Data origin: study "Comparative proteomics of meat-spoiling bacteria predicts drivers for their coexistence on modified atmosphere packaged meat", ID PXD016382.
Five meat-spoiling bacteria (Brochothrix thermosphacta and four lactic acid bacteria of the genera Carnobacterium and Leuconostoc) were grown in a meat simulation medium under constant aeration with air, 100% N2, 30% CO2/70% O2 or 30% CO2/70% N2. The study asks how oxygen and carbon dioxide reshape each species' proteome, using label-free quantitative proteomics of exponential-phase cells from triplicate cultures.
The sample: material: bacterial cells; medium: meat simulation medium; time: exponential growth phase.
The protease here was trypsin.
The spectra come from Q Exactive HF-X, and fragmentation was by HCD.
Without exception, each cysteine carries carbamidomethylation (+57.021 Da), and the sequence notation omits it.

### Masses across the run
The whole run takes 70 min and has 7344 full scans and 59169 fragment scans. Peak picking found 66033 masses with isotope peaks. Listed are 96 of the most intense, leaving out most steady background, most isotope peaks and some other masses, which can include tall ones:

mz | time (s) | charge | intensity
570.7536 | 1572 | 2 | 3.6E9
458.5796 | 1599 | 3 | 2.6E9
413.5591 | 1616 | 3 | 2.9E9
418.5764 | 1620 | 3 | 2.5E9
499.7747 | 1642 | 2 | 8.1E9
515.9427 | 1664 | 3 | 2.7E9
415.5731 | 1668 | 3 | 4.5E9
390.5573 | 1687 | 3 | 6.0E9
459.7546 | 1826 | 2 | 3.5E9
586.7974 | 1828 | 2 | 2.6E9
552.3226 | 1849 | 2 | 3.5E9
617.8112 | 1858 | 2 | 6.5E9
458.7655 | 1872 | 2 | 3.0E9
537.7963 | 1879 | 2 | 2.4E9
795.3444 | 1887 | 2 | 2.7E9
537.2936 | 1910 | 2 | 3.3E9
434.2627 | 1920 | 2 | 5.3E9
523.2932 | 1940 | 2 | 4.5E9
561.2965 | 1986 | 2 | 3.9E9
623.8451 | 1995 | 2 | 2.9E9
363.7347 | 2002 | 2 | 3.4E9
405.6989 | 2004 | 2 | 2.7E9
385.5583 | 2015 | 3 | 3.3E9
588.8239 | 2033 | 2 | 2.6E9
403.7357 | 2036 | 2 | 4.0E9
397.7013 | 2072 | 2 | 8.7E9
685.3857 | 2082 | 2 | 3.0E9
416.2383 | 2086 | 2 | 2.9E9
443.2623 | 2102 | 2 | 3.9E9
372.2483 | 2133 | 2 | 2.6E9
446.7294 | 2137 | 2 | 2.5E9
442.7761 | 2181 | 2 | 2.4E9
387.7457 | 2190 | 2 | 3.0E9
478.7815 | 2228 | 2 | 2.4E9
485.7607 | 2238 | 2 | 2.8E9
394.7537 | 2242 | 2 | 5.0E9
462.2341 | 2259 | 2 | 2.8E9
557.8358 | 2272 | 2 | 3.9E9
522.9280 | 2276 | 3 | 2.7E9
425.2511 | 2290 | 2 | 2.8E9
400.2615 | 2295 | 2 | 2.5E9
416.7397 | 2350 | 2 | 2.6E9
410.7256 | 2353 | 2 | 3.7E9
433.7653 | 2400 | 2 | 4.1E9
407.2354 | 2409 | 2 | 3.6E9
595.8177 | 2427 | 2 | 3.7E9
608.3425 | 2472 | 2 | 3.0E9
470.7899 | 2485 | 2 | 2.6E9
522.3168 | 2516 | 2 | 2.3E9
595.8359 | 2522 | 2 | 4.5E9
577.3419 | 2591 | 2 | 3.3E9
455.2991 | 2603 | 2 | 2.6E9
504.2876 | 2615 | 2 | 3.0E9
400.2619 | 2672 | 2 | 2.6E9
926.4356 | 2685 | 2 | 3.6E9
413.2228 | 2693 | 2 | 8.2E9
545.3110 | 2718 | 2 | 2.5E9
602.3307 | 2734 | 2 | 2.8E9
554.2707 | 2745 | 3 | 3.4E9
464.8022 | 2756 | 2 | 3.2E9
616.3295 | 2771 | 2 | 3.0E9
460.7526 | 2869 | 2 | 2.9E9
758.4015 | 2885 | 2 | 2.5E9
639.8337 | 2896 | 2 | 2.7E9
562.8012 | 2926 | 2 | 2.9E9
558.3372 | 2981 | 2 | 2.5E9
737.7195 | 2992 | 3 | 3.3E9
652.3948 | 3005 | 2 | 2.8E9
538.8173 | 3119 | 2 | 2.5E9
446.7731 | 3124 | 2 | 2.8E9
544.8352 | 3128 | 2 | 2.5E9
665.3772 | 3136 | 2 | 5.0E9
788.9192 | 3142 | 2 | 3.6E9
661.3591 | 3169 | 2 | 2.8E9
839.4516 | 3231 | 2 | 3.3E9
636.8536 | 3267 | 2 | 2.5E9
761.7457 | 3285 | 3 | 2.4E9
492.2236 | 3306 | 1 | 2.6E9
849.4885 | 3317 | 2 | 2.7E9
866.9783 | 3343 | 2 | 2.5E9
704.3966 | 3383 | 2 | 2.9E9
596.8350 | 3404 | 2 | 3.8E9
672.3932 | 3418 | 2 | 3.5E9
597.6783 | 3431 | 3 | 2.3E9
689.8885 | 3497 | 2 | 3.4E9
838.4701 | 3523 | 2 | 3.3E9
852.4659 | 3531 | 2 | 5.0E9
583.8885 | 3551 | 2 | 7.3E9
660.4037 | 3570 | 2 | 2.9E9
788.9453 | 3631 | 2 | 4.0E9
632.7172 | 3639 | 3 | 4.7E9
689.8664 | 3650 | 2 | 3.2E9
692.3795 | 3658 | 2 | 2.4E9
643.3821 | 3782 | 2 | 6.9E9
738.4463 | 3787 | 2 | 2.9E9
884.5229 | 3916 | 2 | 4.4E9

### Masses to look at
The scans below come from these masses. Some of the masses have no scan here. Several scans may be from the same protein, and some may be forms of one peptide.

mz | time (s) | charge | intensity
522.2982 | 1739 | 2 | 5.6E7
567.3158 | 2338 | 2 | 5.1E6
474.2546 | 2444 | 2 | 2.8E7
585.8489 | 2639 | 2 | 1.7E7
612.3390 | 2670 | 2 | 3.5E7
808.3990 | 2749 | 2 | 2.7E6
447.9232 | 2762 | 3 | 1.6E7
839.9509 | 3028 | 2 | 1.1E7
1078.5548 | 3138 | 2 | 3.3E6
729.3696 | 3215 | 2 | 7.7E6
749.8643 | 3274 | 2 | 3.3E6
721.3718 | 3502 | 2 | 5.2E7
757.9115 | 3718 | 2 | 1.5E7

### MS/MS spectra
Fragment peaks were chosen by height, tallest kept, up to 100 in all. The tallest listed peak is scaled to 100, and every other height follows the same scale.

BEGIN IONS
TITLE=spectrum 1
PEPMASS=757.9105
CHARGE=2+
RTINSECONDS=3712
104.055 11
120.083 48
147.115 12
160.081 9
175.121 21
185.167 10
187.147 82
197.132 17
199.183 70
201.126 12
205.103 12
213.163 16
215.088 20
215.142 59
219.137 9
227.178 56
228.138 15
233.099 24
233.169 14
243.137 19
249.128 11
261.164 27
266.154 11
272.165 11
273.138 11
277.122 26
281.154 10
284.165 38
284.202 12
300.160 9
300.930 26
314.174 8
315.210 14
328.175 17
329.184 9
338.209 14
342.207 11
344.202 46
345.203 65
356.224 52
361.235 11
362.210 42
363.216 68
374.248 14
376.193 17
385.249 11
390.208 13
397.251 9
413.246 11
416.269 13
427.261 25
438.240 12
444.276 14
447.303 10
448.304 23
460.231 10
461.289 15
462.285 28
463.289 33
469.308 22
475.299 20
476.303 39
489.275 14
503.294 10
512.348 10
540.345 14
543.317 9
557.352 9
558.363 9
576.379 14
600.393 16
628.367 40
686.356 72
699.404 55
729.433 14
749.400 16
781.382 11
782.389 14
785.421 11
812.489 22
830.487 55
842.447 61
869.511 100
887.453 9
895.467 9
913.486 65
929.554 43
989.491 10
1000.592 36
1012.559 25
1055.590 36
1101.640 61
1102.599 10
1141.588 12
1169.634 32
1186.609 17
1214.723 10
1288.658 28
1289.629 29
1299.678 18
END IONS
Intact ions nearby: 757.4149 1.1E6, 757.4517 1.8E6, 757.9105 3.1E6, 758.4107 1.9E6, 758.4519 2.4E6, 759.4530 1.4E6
Interpreted peaks:
  175.121 y1 +R
  628.367 y5
  699.404 y6 +A
  812.489 y7 +I
  869.511 y8 +G
  1055.590 y9 +W
  1169.634 y10 +N
  233.099 b2 +MT
  460.231 b4 +IN
  887.453 b8
  215.088 b2-H2O
  328.175 b3-H2O
  205.103 a2
  749.400 precursor-NH3 2+
  104.055 M immonium
Ranked matches:
- MTINWGIAPIGWR (99%)
Source protein: Inosose dehydratase (iolE, A0A1D2KW87)
Likely co-fragmented peptide: ISTITAVTEAILQR, charge 2, m/z 758.45; its peaks: b2 201.126, y3 416.269, y5 600.393, y6 729.433, y7 830.487, y8 929.554, y9 1000.592, y10 1101.640, y11 1214.723

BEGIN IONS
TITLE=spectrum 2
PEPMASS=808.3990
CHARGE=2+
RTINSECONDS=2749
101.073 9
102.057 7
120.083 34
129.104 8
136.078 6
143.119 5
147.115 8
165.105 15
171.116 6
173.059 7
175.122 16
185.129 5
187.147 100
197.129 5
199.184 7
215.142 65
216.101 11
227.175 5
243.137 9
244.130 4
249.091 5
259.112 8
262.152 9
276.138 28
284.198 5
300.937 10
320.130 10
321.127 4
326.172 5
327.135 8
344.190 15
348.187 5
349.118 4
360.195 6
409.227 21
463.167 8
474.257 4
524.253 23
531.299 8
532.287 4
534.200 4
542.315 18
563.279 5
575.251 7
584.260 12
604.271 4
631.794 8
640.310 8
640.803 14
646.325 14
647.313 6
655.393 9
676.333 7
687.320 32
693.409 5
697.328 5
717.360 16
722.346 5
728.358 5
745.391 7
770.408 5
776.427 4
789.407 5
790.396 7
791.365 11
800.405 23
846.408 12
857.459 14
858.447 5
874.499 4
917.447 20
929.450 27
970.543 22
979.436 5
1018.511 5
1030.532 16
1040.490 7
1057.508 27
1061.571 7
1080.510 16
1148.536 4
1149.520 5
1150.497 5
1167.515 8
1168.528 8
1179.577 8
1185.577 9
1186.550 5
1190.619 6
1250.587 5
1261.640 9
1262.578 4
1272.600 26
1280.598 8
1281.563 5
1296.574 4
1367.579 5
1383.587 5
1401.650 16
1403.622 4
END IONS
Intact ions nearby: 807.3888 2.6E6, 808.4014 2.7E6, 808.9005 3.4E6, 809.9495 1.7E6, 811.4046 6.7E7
Interpreted peaks:
  175.122 y1 +R
  262.152 y2 +S
  409.227 y3 +F
  524.253 y4 +D
  687.320 y5 +Y
  800.405 y6 +L
  929.450 y7 +E
  1057.508 y8 +Q
  1185.577 y9 +Q
  1272.600 y10 +S
  1401.650 y11 +E
  215.142 b2 +TL
  344.190 b3 +E
  1040.490 y8-NH3
  1168.528 y9-NH3
  197.129 b2-H2O
  326.172 b3-H2O
  187.147 a2
  216.101 int SQ
  243.137 int LE
  101.073 Q immonium
  102.057 E immonium
  120.083 F immonium
  136.078 Y immonium
Ranked matches:
- TLESQQELYDFSR (99%)
Source protein: GHKL domain-containing protein (CNY62_09155, A0A1D2LXI3)

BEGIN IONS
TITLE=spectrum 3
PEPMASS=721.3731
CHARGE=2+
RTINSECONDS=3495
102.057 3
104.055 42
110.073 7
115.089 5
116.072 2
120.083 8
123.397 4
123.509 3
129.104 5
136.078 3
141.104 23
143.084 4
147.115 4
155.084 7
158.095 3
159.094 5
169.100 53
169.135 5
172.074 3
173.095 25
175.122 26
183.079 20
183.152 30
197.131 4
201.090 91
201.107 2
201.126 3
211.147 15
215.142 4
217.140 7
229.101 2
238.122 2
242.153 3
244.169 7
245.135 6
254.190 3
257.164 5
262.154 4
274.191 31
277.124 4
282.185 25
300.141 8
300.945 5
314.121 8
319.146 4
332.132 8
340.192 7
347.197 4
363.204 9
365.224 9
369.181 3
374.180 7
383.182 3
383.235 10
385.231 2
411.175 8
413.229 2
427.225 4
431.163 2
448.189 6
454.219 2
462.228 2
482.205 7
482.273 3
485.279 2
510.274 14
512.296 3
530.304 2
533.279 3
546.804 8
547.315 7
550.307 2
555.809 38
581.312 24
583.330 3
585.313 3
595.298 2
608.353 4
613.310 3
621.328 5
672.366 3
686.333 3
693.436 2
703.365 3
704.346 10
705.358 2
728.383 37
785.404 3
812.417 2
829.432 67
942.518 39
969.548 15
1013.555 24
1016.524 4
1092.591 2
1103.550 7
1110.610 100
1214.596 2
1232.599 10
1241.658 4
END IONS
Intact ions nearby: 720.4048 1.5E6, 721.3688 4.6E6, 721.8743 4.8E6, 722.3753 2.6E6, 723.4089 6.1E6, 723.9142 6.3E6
Interpreted peaks:
  175.122 y1 +R
  262.154 y2 +S
  363.204 y3 +T
  510.274 y4 +F
  581.312 y5 +A
  728.383 y6 +F
  829.432 y7 +T
  942.518 y8 +L
  1013.555 y9 +A
  1110.610 y10 +P
  555.809 y10 2+
  1241.658 y11 +M
  621.328 y11 2+
  201.090 b2 +EA
  332.132 b3 +M
  613.310 b6 +PAL
  158.095 y1-NH3
  1092.591 y10-H2O
  546.804 y10-H2O 2+
  183.079 b2-H2O
  314.121 b3-H2O
  411.175 b4-H2O
  595.298 b6-H2O
  102.057 a1
  173.095 a2
  585.313 a6
  141.104 int PA-CO
  169.100 int PA
  197.131 int LT-H2O
  215.142 int LT
  282.185 int PAL
  300.141 int AMP
  383.235 int PALT
  413.229 int MPAL
  530.304 int PALTF
  104.055 M immonium
  120.083 F immonium
Ranked matches:
- EAMPALTFAFTSR (99%)
Source protein: L-cystine uptake protein TcyP (tcyP, A0A1D2LA13)

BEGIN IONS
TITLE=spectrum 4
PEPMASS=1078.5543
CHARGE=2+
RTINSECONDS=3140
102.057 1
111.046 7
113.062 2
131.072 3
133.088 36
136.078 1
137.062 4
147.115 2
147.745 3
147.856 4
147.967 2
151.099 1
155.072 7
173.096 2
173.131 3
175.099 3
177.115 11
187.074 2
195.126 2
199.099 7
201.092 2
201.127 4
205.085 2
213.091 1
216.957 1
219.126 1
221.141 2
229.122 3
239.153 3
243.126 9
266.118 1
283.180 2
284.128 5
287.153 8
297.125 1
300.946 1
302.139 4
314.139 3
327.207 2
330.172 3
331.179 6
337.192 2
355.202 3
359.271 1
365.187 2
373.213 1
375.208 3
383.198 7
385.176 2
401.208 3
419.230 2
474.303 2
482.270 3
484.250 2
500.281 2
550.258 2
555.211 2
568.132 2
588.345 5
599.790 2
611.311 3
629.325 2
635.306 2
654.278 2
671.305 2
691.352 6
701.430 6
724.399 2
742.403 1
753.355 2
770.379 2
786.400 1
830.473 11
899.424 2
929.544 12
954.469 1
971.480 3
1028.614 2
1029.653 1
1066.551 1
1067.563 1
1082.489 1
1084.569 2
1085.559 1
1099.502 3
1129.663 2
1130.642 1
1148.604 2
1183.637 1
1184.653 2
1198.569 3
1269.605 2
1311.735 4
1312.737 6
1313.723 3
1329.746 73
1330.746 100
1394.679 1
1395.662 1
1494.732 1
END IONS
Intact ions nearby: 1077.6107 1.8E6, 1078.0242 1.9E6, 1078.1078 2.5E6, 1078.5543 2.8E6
Interpreted peaks: none
Ranked matches: not identified

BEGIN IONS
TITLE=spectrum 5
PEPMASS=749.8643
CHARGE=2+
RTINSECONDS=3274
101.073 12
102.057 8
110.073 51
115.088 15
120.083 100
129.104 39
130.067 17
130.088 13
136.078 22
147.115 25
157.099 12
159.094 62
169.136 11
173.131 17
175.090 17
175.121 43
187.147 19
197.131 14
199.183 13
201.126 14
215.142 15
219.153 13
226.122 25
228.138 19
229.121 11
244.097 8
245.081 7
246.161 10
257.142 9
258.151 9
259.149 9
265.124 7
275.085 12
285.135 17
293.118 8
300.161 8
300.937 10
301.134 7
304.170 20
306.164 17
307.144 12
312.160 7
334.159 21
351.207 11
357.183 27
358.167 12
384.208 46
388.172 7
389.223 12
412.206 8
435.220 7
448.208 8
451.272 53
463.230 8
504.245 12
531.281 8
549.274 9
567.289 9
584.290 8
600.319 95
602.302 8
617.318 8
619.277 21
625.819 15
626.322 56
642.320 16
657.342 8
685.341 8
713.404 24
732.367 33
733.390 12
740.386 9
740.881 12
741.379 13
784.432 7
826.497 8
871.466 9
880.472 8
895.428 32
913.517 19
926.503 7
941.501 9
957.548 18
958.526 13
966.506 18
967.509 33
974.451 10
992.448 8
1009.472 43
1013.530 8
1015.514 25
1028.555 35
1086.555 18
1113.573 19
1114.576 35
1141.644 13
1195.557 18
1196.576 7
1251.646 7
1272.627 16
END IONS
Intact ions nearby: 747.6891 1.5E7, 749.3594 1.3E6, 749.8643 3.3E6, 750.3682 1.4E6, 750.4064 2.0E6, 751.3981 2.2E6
Interpreted peaks:
  147.115 y1 +K
  389.223 y3 +NQ
  504.245 y4 +D
  619.277 y5 +D
  732.367 y6 +L
  895.428 y7 +Y
  1009.472 y8 +N
  1195.557 y9 +W
  157.099 b2 +GV
  304.170 b3 +F
  130.088 y1-NH3
  258.151 y2-NH3
  358.167 y6-NH3 2+
  992.448 y8-NH3
  129.104 a2
  101.073 Q immonium
  120.083 F immonium
  136.078 Y immonium
  159.094 W immonium
Ranked matches:
- GVFWNYLDDNQK (99%)
Source protein: Alcohol acetyltransferase (CNY62_03510, A0A1D2K1Z8)

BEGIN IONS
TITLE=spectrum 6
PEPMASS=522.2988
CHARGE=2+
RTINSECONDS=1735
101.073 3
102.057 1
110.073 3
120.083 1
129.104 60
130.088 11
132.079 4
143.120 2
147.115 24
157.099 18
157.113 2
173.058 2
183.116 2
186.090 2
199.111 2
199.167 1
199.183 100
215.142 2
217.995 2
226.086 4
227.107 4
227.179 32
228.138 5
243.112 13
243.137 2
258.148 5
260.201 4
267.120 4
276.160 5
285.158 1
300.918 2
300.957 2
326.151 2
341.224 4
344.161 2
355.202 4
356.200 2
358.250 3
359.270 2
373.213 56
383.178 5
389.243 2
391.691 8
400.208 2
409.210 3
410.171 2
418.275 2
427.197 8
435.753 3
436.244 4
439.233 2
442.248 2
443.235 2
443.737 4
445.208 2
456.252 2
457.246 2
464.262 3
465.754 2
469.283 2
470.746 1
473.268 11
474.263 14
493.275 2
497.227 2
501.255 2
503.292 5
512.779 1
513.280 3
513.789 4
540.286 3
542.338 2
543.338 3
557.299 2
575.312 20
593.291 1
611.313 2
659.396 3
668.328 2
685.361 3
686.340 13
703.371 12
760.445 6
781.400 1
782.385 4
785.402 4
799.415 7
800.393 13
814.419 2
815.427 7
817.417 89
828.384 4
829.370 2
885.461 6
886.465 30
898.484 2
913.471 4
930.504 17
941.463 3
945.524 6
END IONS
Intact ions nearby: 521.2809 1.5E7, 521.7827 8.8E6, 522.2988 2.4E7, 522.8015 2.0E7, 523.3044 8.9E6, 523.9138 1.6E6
Interpreted peaks:
  147.115 y1 +K
  276.160 y2 +E
  373.213 y3 +P
  474.263 y4 +T
  575.312 y5 +T
  703.371 y6 +Q
  817.417 y7 +N
  409.210 y7 2+
  930.504 y8 +L
  465.754 y8 2+
  227.179 b2 +LL
  341.224 b3 +N
  469.283 b4 +Q
  129.104 y1-H2O
  130.088 y1-NH3
  258.148 y2-H2O
  355.202 y3-H2O
  456.252 y4-H2O
  557.299 y5-H2O
  685.361 y6-H2O
  686.340 y6-NH3
  800.393 y7-NH3
  400.208 y7-H2O 2+
  913.471 y8-NH3
  457.246 y8-NH3 2+
  199.183 a2
  513.789 precursor-NH3 2+
  199.111 int TP
  227.107 int PE
  228.138 int LN
  243.112 int NQ
  326.151 int NQT-H2O
  344.161 int NQT
  356.200 int LNQ
  445.208 int NQTT
  101.073 Q immonium
  102.057 E immonium
Ranked matches:
- LLNQTTPEK (99%)
Source protein: Inosose dehydratase (iolE, A0A1D2KW87)
Likely co-fragmented peptide: VGQTHYVIK, charge 2, m/z 522.80; its peaks: b2 157.099, y2 260.201, b3 285.158, y3 359.270, y5 659.396, y6 760.445, b7 785.402, b8 898.484, y8 945.524

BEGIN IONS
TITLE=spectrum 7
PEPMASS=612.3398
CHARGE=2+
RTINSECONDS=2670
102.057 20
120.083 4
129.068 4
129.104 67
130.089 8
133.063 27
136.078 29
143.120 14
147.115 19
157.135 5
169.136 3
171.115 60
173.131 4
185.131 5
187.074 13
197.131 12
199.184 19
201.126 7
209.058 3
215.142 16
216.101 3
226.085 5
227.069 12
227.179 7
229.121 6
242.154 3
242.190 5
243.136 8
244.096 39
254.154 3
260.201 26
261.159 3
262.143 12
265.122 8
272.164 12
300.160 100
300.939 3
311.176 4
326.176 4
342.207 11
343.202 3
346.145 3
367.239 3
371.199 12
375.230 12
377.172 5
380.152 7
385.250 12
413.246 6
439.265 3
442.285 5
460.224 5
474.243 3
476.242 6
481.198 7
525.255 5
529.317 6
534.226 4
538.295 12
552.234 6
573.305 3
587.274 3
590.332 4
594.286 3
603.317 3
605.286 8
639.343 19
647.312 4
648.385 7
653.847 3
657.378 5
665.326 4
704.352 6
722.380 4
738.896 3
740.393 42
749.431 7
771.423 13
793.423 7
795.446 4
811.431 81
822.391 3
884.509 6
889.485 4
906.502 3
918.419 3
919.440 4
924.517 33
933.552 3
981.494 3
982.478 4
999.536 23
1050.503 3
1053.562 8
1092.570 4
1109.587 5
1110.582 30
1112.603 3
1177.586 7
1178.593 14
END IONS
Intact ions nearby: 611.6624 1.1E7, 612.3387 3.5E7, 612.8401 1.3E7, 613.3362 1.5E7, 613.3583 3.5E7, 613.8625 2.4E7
Interpreted peaks:
  147.115 y1 +K
  260.201 y2 +L
  375.230 y3 +D
  538.295 y4 +Y
  639.343 y5 +T
  740.393 y6 +T
  811.431 y7 +A
  924.517 y8 +I
  1053.562 y9 +E
  1110.582 y10 +G
  171.115 b2 +LG
  300.160 b3 +E
  413.246 b4 +I
  129.104 y1-H2O
  130.089 y1-NH3
  242.190 y2-H2O
  722.380 y6-H2O
  793.423 y7-H2O
  906.502 y8-H2O
  1092.570 y10-H2O
  143.120 a2
  272.164 a3
  385.250 a4
  157.135 int IA-CO
  185.131 int IA
  187.074 int GE
  201.126 int DL-CO
  215.142 int EI-CO
  229.121 int DL
  243.136 int EI
  265.122 int TY
  371.199 int GEIA
  380.152 int TYD
  481.198 int TTYD
  102.057 E immonium
  136.078 Y immonium
Ranked matches:
- LGEIATTYDLK (99%)
Source protein: Inosose dehydratase (iolE, A0A1D2KW87)
Likely co-fragmented peptide: DQIGIKPVNYVEVDDK, charge 3, m/z 611.33; its peaks: b2 244.096, y2 262.143, y3 377.172, y4 476.242, y5 605.286, y6 704.352, y10 1177.586

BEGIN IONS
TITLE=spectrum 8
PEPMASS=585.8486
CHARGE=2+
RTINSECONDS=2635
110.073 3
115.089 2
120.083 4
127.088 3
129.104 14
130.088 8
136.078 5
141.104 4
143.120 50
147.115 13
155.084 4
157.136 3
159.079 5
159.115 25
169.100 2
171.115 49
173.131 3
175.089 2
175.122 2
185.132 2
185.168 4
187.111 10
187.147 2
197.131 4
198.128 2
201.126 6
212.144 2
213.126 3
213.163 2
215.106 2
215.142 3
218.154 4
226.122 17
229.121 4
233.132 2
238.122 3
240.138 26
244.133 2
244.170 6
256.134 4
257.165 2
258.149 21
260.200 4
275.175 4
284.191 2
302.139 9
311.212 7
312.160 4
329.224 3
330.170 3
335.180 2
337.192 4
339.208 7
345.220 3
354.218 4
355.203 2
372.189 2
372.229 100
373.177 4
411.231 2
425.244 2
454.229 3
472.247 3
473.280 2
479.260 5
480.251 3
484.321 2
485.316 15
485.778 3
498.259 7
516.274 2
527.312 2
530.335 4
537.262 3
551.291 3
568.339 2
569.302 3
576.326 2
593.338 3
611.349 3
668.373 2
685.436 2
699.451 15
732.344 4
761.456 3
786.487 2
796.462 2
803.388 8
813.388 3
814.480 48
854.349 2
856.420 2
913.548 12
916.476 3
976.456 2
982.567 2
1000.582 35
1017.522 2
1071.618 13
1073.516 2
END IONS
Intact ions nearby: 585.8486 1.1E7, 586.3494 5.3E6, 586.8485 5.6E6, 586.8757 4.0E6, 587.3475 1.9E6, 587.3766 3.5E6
Interpreted peaks:
  147.115 y1 +K
  275.175 y2 +Q
  372.229 y3 +P
  485.316 y4 +L
  699.451 y6 +LT
  814.480 y7 +D
  913.548 y8 +V
  1000.582 y9 +S
  1071.618 y10 +A
  171.115 b2 +VA
  258.149 b3 +S
  472.247 b5 +VD
  129.104 y1-H2O
  130.088 y1-NH3
  257.165 y2-H2O
  354.218 y3-H2O
  355.203 y3-NH3
  796.462 y7-H2O
  982.567 y9-H2O
  527.312 y10-H2O 2+
  240.138 b3-H2O
  339.208 b4-H2O
  668.373 b7-H2O
  143.120 a2
  159.079 int AS
  159.115 int SV-CO
  169.100 int SV-H2O
  187.111 int SV
  187.147 int LT-CO
  197.131 int LT-H2O
  198.128 int PQ-CO
  201.126 int DL-CO
  215.106 int VD
  215.142 int LT
  226.122 int PQ
  229.121 int DL
  302.139 int SVD
  312.160 int DLT-H2O
  330.170 int DLT
  373.177 int ASVD
Ranked matches:
- VASVDLTLPQK (99%)
Source protein: L-cystine uptake protein TcyP (tcyP, A0A1D2LA13)
Likely co-fragmented peptide: GPTIAAYYGMK, charge 2, m/z 586.30; its peaks: b2 155.084, b3 256.134, y3 335.180, y6 732.344, y7 803.388, y8 916.476, y9 1017.522

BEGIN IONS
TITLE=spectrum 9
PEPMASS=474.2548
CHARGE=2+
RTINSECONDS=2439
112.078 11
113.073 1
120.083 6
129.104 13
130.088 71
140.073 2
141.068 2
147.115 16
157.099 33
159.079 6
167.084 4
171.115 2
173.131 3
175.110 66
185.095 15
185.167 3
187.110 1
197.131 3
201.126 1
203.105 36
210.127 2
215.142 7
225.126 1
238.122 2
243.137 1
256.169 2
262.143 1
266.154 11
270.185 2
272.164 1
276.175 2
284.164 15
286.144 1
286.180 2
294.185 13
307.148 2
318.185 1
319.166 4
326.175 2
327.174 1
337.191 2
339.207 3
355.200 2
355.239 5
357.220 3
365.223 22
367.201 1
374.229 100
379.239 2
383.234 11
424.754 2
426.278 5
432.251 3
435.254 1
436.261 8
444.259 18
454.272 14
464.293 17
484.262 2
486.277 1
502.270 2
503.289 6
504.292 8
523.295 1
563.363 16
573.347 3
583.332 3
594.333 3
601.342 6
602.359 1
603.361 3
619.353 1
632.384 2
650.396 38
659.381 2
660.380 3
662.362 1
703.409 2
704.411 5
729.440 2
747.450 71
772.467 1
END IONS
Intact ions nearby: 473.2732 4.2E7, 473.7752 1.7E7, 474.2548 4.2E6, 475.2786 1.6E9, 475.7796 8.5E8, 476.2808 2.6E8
Interpreted peaks:
  147.115 y1 +K
  307.148 y2 +C
  662.362 y5 +LEI
  286.144 b3 +ADV
  130.088 y1-NH3
  159.079 a2
Ranked matches:
- ADVLEICK (75%)
- anything else (25%)
Source protein: Inosose dehydratase (iolE, A0A1D2KW87), if the peptide is right

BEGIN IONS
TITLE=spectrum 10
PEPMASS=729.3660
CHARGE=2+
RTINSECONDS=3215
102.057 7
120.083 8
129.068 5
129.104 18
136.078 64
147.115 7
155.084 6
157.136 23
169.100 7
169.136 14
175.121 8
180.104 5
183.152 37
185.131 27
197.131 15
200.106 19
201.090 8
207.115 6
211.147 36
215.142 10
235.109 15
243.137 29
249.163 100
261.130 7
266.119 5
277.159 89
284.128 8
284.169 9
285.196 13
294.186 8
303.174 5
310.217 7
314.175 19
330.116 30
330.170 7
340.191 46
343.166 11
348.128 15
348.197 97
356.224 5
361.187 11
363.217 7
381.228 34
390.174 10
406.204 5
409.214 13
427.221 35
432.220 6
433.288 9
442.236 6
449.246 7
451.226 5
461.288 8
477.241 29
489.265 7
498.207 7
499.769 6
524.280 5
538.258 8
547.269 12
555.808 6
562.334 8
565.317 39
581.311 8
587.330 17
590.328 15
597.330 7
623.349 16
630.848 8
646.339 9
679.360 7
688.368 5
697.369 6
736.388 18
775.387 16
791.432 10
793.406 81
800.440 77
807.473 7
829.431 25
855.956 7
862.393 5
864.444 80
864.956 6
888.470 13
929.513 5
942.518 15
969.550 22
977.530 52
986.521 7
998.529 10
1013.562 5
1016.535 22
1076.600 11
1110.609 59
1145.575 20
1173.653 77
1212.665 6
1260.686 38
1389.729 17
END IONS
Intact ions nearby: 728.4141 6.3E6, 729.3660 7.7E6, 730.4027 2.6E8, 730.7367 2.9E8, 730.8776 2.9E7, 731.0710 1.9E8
Relative to scan 3, this peptide measures about 15.99 Da heavier. Recurring here: scan 3's b2, y1, y5, y7, y8, y9, y10 and y10 2+. Moved by the same mass: that scan's b3 to 348.128.
Interpreted peaks:
  175.121 y1 +R
  581.311 y5
  829.431 y7 +TF
  942.518 y8 +L
  1013.562 y9 +A
  1110.609 y10 +P
  555.808 y10 2+
  201.090 b2 +EA
  348.128 b3 +M(ox)
  284.128 b3-CH4SO
  330.116 b3-H2O
  498.207 b5-H2O
  102.057 a1
  697.369 precursor-CH4SO 2+
  120.083 F immonium
Ranked matches:
- EAM(ox)PALTFAFTSR (90%)
Source protein: L-cystine uptake protein TcyP (tcyP, A0A1D2LA13)
Likely co-fragmented peptide: AGAIEQLEVWGER, charge 2, m/z 729.38; its peaks: b2 129.068, b3 200.106, y3 361.187, b5 442.236, y4 547.269, y5 646.339, y6 775.387, y7 888.470, y8 1016.535, y9 1145.575

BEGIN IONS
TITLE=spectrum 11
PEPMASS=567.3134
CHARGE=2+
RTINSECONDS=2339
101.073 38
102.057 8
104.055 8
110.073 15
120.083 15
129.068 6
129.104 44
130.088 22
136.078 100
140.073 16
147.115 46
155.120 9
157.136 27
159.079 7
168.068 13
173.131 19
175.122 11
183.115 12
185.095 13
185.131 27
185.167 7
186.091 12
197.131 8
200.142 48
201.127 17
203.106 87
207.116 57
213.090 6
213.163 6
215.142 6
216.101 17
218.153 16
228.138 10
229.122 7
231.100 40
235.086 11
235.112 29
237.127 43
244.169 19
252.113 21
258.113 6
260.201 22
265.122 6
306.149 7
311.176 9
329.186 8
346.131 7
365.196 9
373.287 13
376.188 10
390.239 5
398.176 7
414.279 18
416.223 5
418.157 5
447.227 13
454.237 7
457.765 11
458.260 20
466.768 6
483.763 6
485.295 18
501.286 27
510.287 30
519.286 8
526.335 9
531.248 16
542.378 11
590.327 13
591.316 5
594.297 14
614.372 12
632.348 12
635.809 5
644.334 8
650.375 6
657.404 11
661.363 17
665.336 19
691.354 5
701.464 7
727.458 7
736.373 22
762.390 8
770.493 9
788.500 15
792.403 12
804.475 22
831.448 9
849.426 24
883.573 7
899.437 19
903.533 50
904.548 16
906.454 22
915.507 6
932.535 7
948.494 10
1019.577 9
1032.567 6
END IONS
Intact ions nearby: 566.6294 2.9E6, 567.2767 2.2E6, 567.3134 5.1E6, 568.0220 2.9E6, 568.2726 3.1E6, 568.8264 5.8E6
Interpreted peaks:
  147.115 y1 +K
  260.201 y2 +I
  373.287 y3 +I
  701.464 y6 +TNI
  788.500 y7 +S
  903.533 y8 +D
  1032.567 y9 +E
  231.100 b2 +TE
  346.131 b3 +D
  129.104 y1-H2O
  130.088 y1-NH3
  770.493 y7-H2O
  213.090 b2-H2O
  203.106 a2
  102.057 E immonium
Ranked matches:
- TEDSTNIIIK (99%)
Source protein: GHKL domain-containing protein (CNY62_09155, A0A1D2LXI3)

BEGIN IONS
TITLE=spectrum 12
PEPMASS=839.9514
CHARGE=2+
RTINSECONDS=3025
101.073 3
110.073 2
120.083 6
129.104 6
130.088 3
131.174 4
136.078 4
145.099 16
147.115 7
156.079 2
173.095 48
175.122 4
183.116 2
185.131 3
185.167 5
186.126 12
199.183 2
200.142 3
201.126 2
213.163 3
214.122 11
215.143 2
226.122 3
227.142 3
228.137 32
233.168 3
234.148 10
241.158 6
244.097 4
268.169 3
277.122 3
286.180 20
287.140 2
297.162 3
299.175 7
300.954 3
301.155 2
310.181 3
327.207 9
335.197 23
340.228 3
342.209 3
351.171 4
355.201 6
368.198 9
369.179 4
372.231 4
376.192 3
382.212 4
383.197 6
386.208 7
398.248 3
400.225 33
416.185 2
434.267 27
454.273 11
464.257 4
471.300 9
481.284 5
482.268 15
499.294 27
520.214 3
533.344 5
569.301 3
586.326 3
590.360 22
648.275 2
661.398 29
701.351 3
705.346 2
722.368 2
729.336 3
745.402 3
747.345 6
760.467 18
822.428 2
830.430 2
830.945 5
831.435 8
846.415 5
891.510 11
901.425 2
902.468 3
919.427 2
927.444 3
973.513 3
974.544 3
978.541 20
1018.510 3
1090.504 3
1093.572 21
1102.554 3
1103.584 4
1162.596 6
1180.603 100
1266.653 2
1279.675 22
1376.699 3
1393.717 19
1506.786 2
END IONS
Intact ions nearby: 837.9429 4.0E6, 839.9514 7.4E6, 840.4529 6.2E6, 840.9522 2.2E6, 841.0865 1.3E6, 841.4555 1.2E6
Interpreted peaks:
  147.115 y1 +K
  234.148 y2 +S
  335.197 y3 +T
  434.267 y4 +V
  590.360 y6 +GV
  661.398 y7 +A
  760.467 y8 +V
  891.510 y9 +M
  978.541 y10 +S
  1093.572 y11 +D
  1180.603 y12 +S
  1279.675 y13 +V
  1393.717 y14 +N
  173.095 b2 +TA
  286.180 b3 +L
  400.225 b4 +N
  499.294 b5 +V
  586.326 b6 +S
  701.351 b7 +D
  919.427 b9 +SM
  1018.510 b10 +V
  129.104 y1-H2O
  130.088 y1-NH3
  1162.596 y12-H2O
  1376.699 y14-NH3
  268.169 b3-H2O
  382.212 b4-H2O
  383.197 b4-NH3
  481.284 b5-H2O
  482.268 b5-NH3
  569.301 b6-NH3
  901.425 b9-H2O
  145.099 a2
  372.231 a4
  471.300 a5
  830.945 precursor-H2O 2+
  831.435 precursor-NH3 2+
  183.116 int VT-H2O
  185.131 int AL
  186.126 int NV-CO
  200.142 int LN-CO
  201.126 int VT
  214.122 int NV
  228.137 int LN
  299.175 int ALN
  301.155 int NVS
  327.207 int LNV
  398.248 int ALNV
  416.185 int NVSD
Ranked matches:
- TALNVSDSMVAGVVTSK (99%)
Source protein: L-cystine uptake protein TcyP (tcyP, A0A1D2LA13)

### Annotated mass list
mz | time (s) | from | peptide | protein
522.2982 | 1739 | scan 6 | LLNQTTPEK | iolE
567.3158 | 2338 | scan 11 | TEDSTNIIIK | GHKL domain-containing protein (A0A1D2LXI3)
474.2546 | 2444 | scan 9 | ADVLEICK (uncertain) | iolE, if the peptide is right
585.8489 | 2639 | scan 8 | VASVDLTLPQK | tcyP
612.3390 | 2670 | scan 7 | LGEIATTYDLK | iolE
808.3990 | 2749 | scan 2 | TLESQQELYDFSR | GHKL domain-containing protein (A0A1D2LXI3)
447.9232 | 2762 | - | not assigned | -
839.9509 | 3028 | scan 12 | TALNVSDSMVAGVVTSK | tcyP
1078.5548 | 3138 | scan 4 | not assigned | -
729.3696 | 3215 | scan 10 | EAM(ox)PALTFAFTSR | tcyP
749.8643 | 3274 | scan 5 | GVFWNYLDDNQK | Alcohol acetyltransferase (A0A1D2K1Z8)
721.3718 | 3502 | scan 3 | EAMPALTFAFTSR | tcyP
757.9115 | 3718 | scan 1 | MTINWGIAPIGWR | iolE

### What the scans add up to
- Scans 1, 6 and 7: 3 peptides of Inosose dehydratase (iolE, A0A1D2KW87). These scans cover residues 1-13, 138-148 and 168-176 of its 293 residues. Scan 9 may belong here too.
- Scans 2 and 11: 2 peptides of GHKL domain-containing protein (CNY62_09155, A0A1D2LXI3). These scans cover residues 217-229 and 352-361 of its 421 residues.
- Scans 3, 8, 10 and 12: 3 peptides of L-cystine uptake protein TcyP (tcyP, A0A1D2LA13). These scans cover residues 155-165, 294-306 and 424-440 of its 460 residues.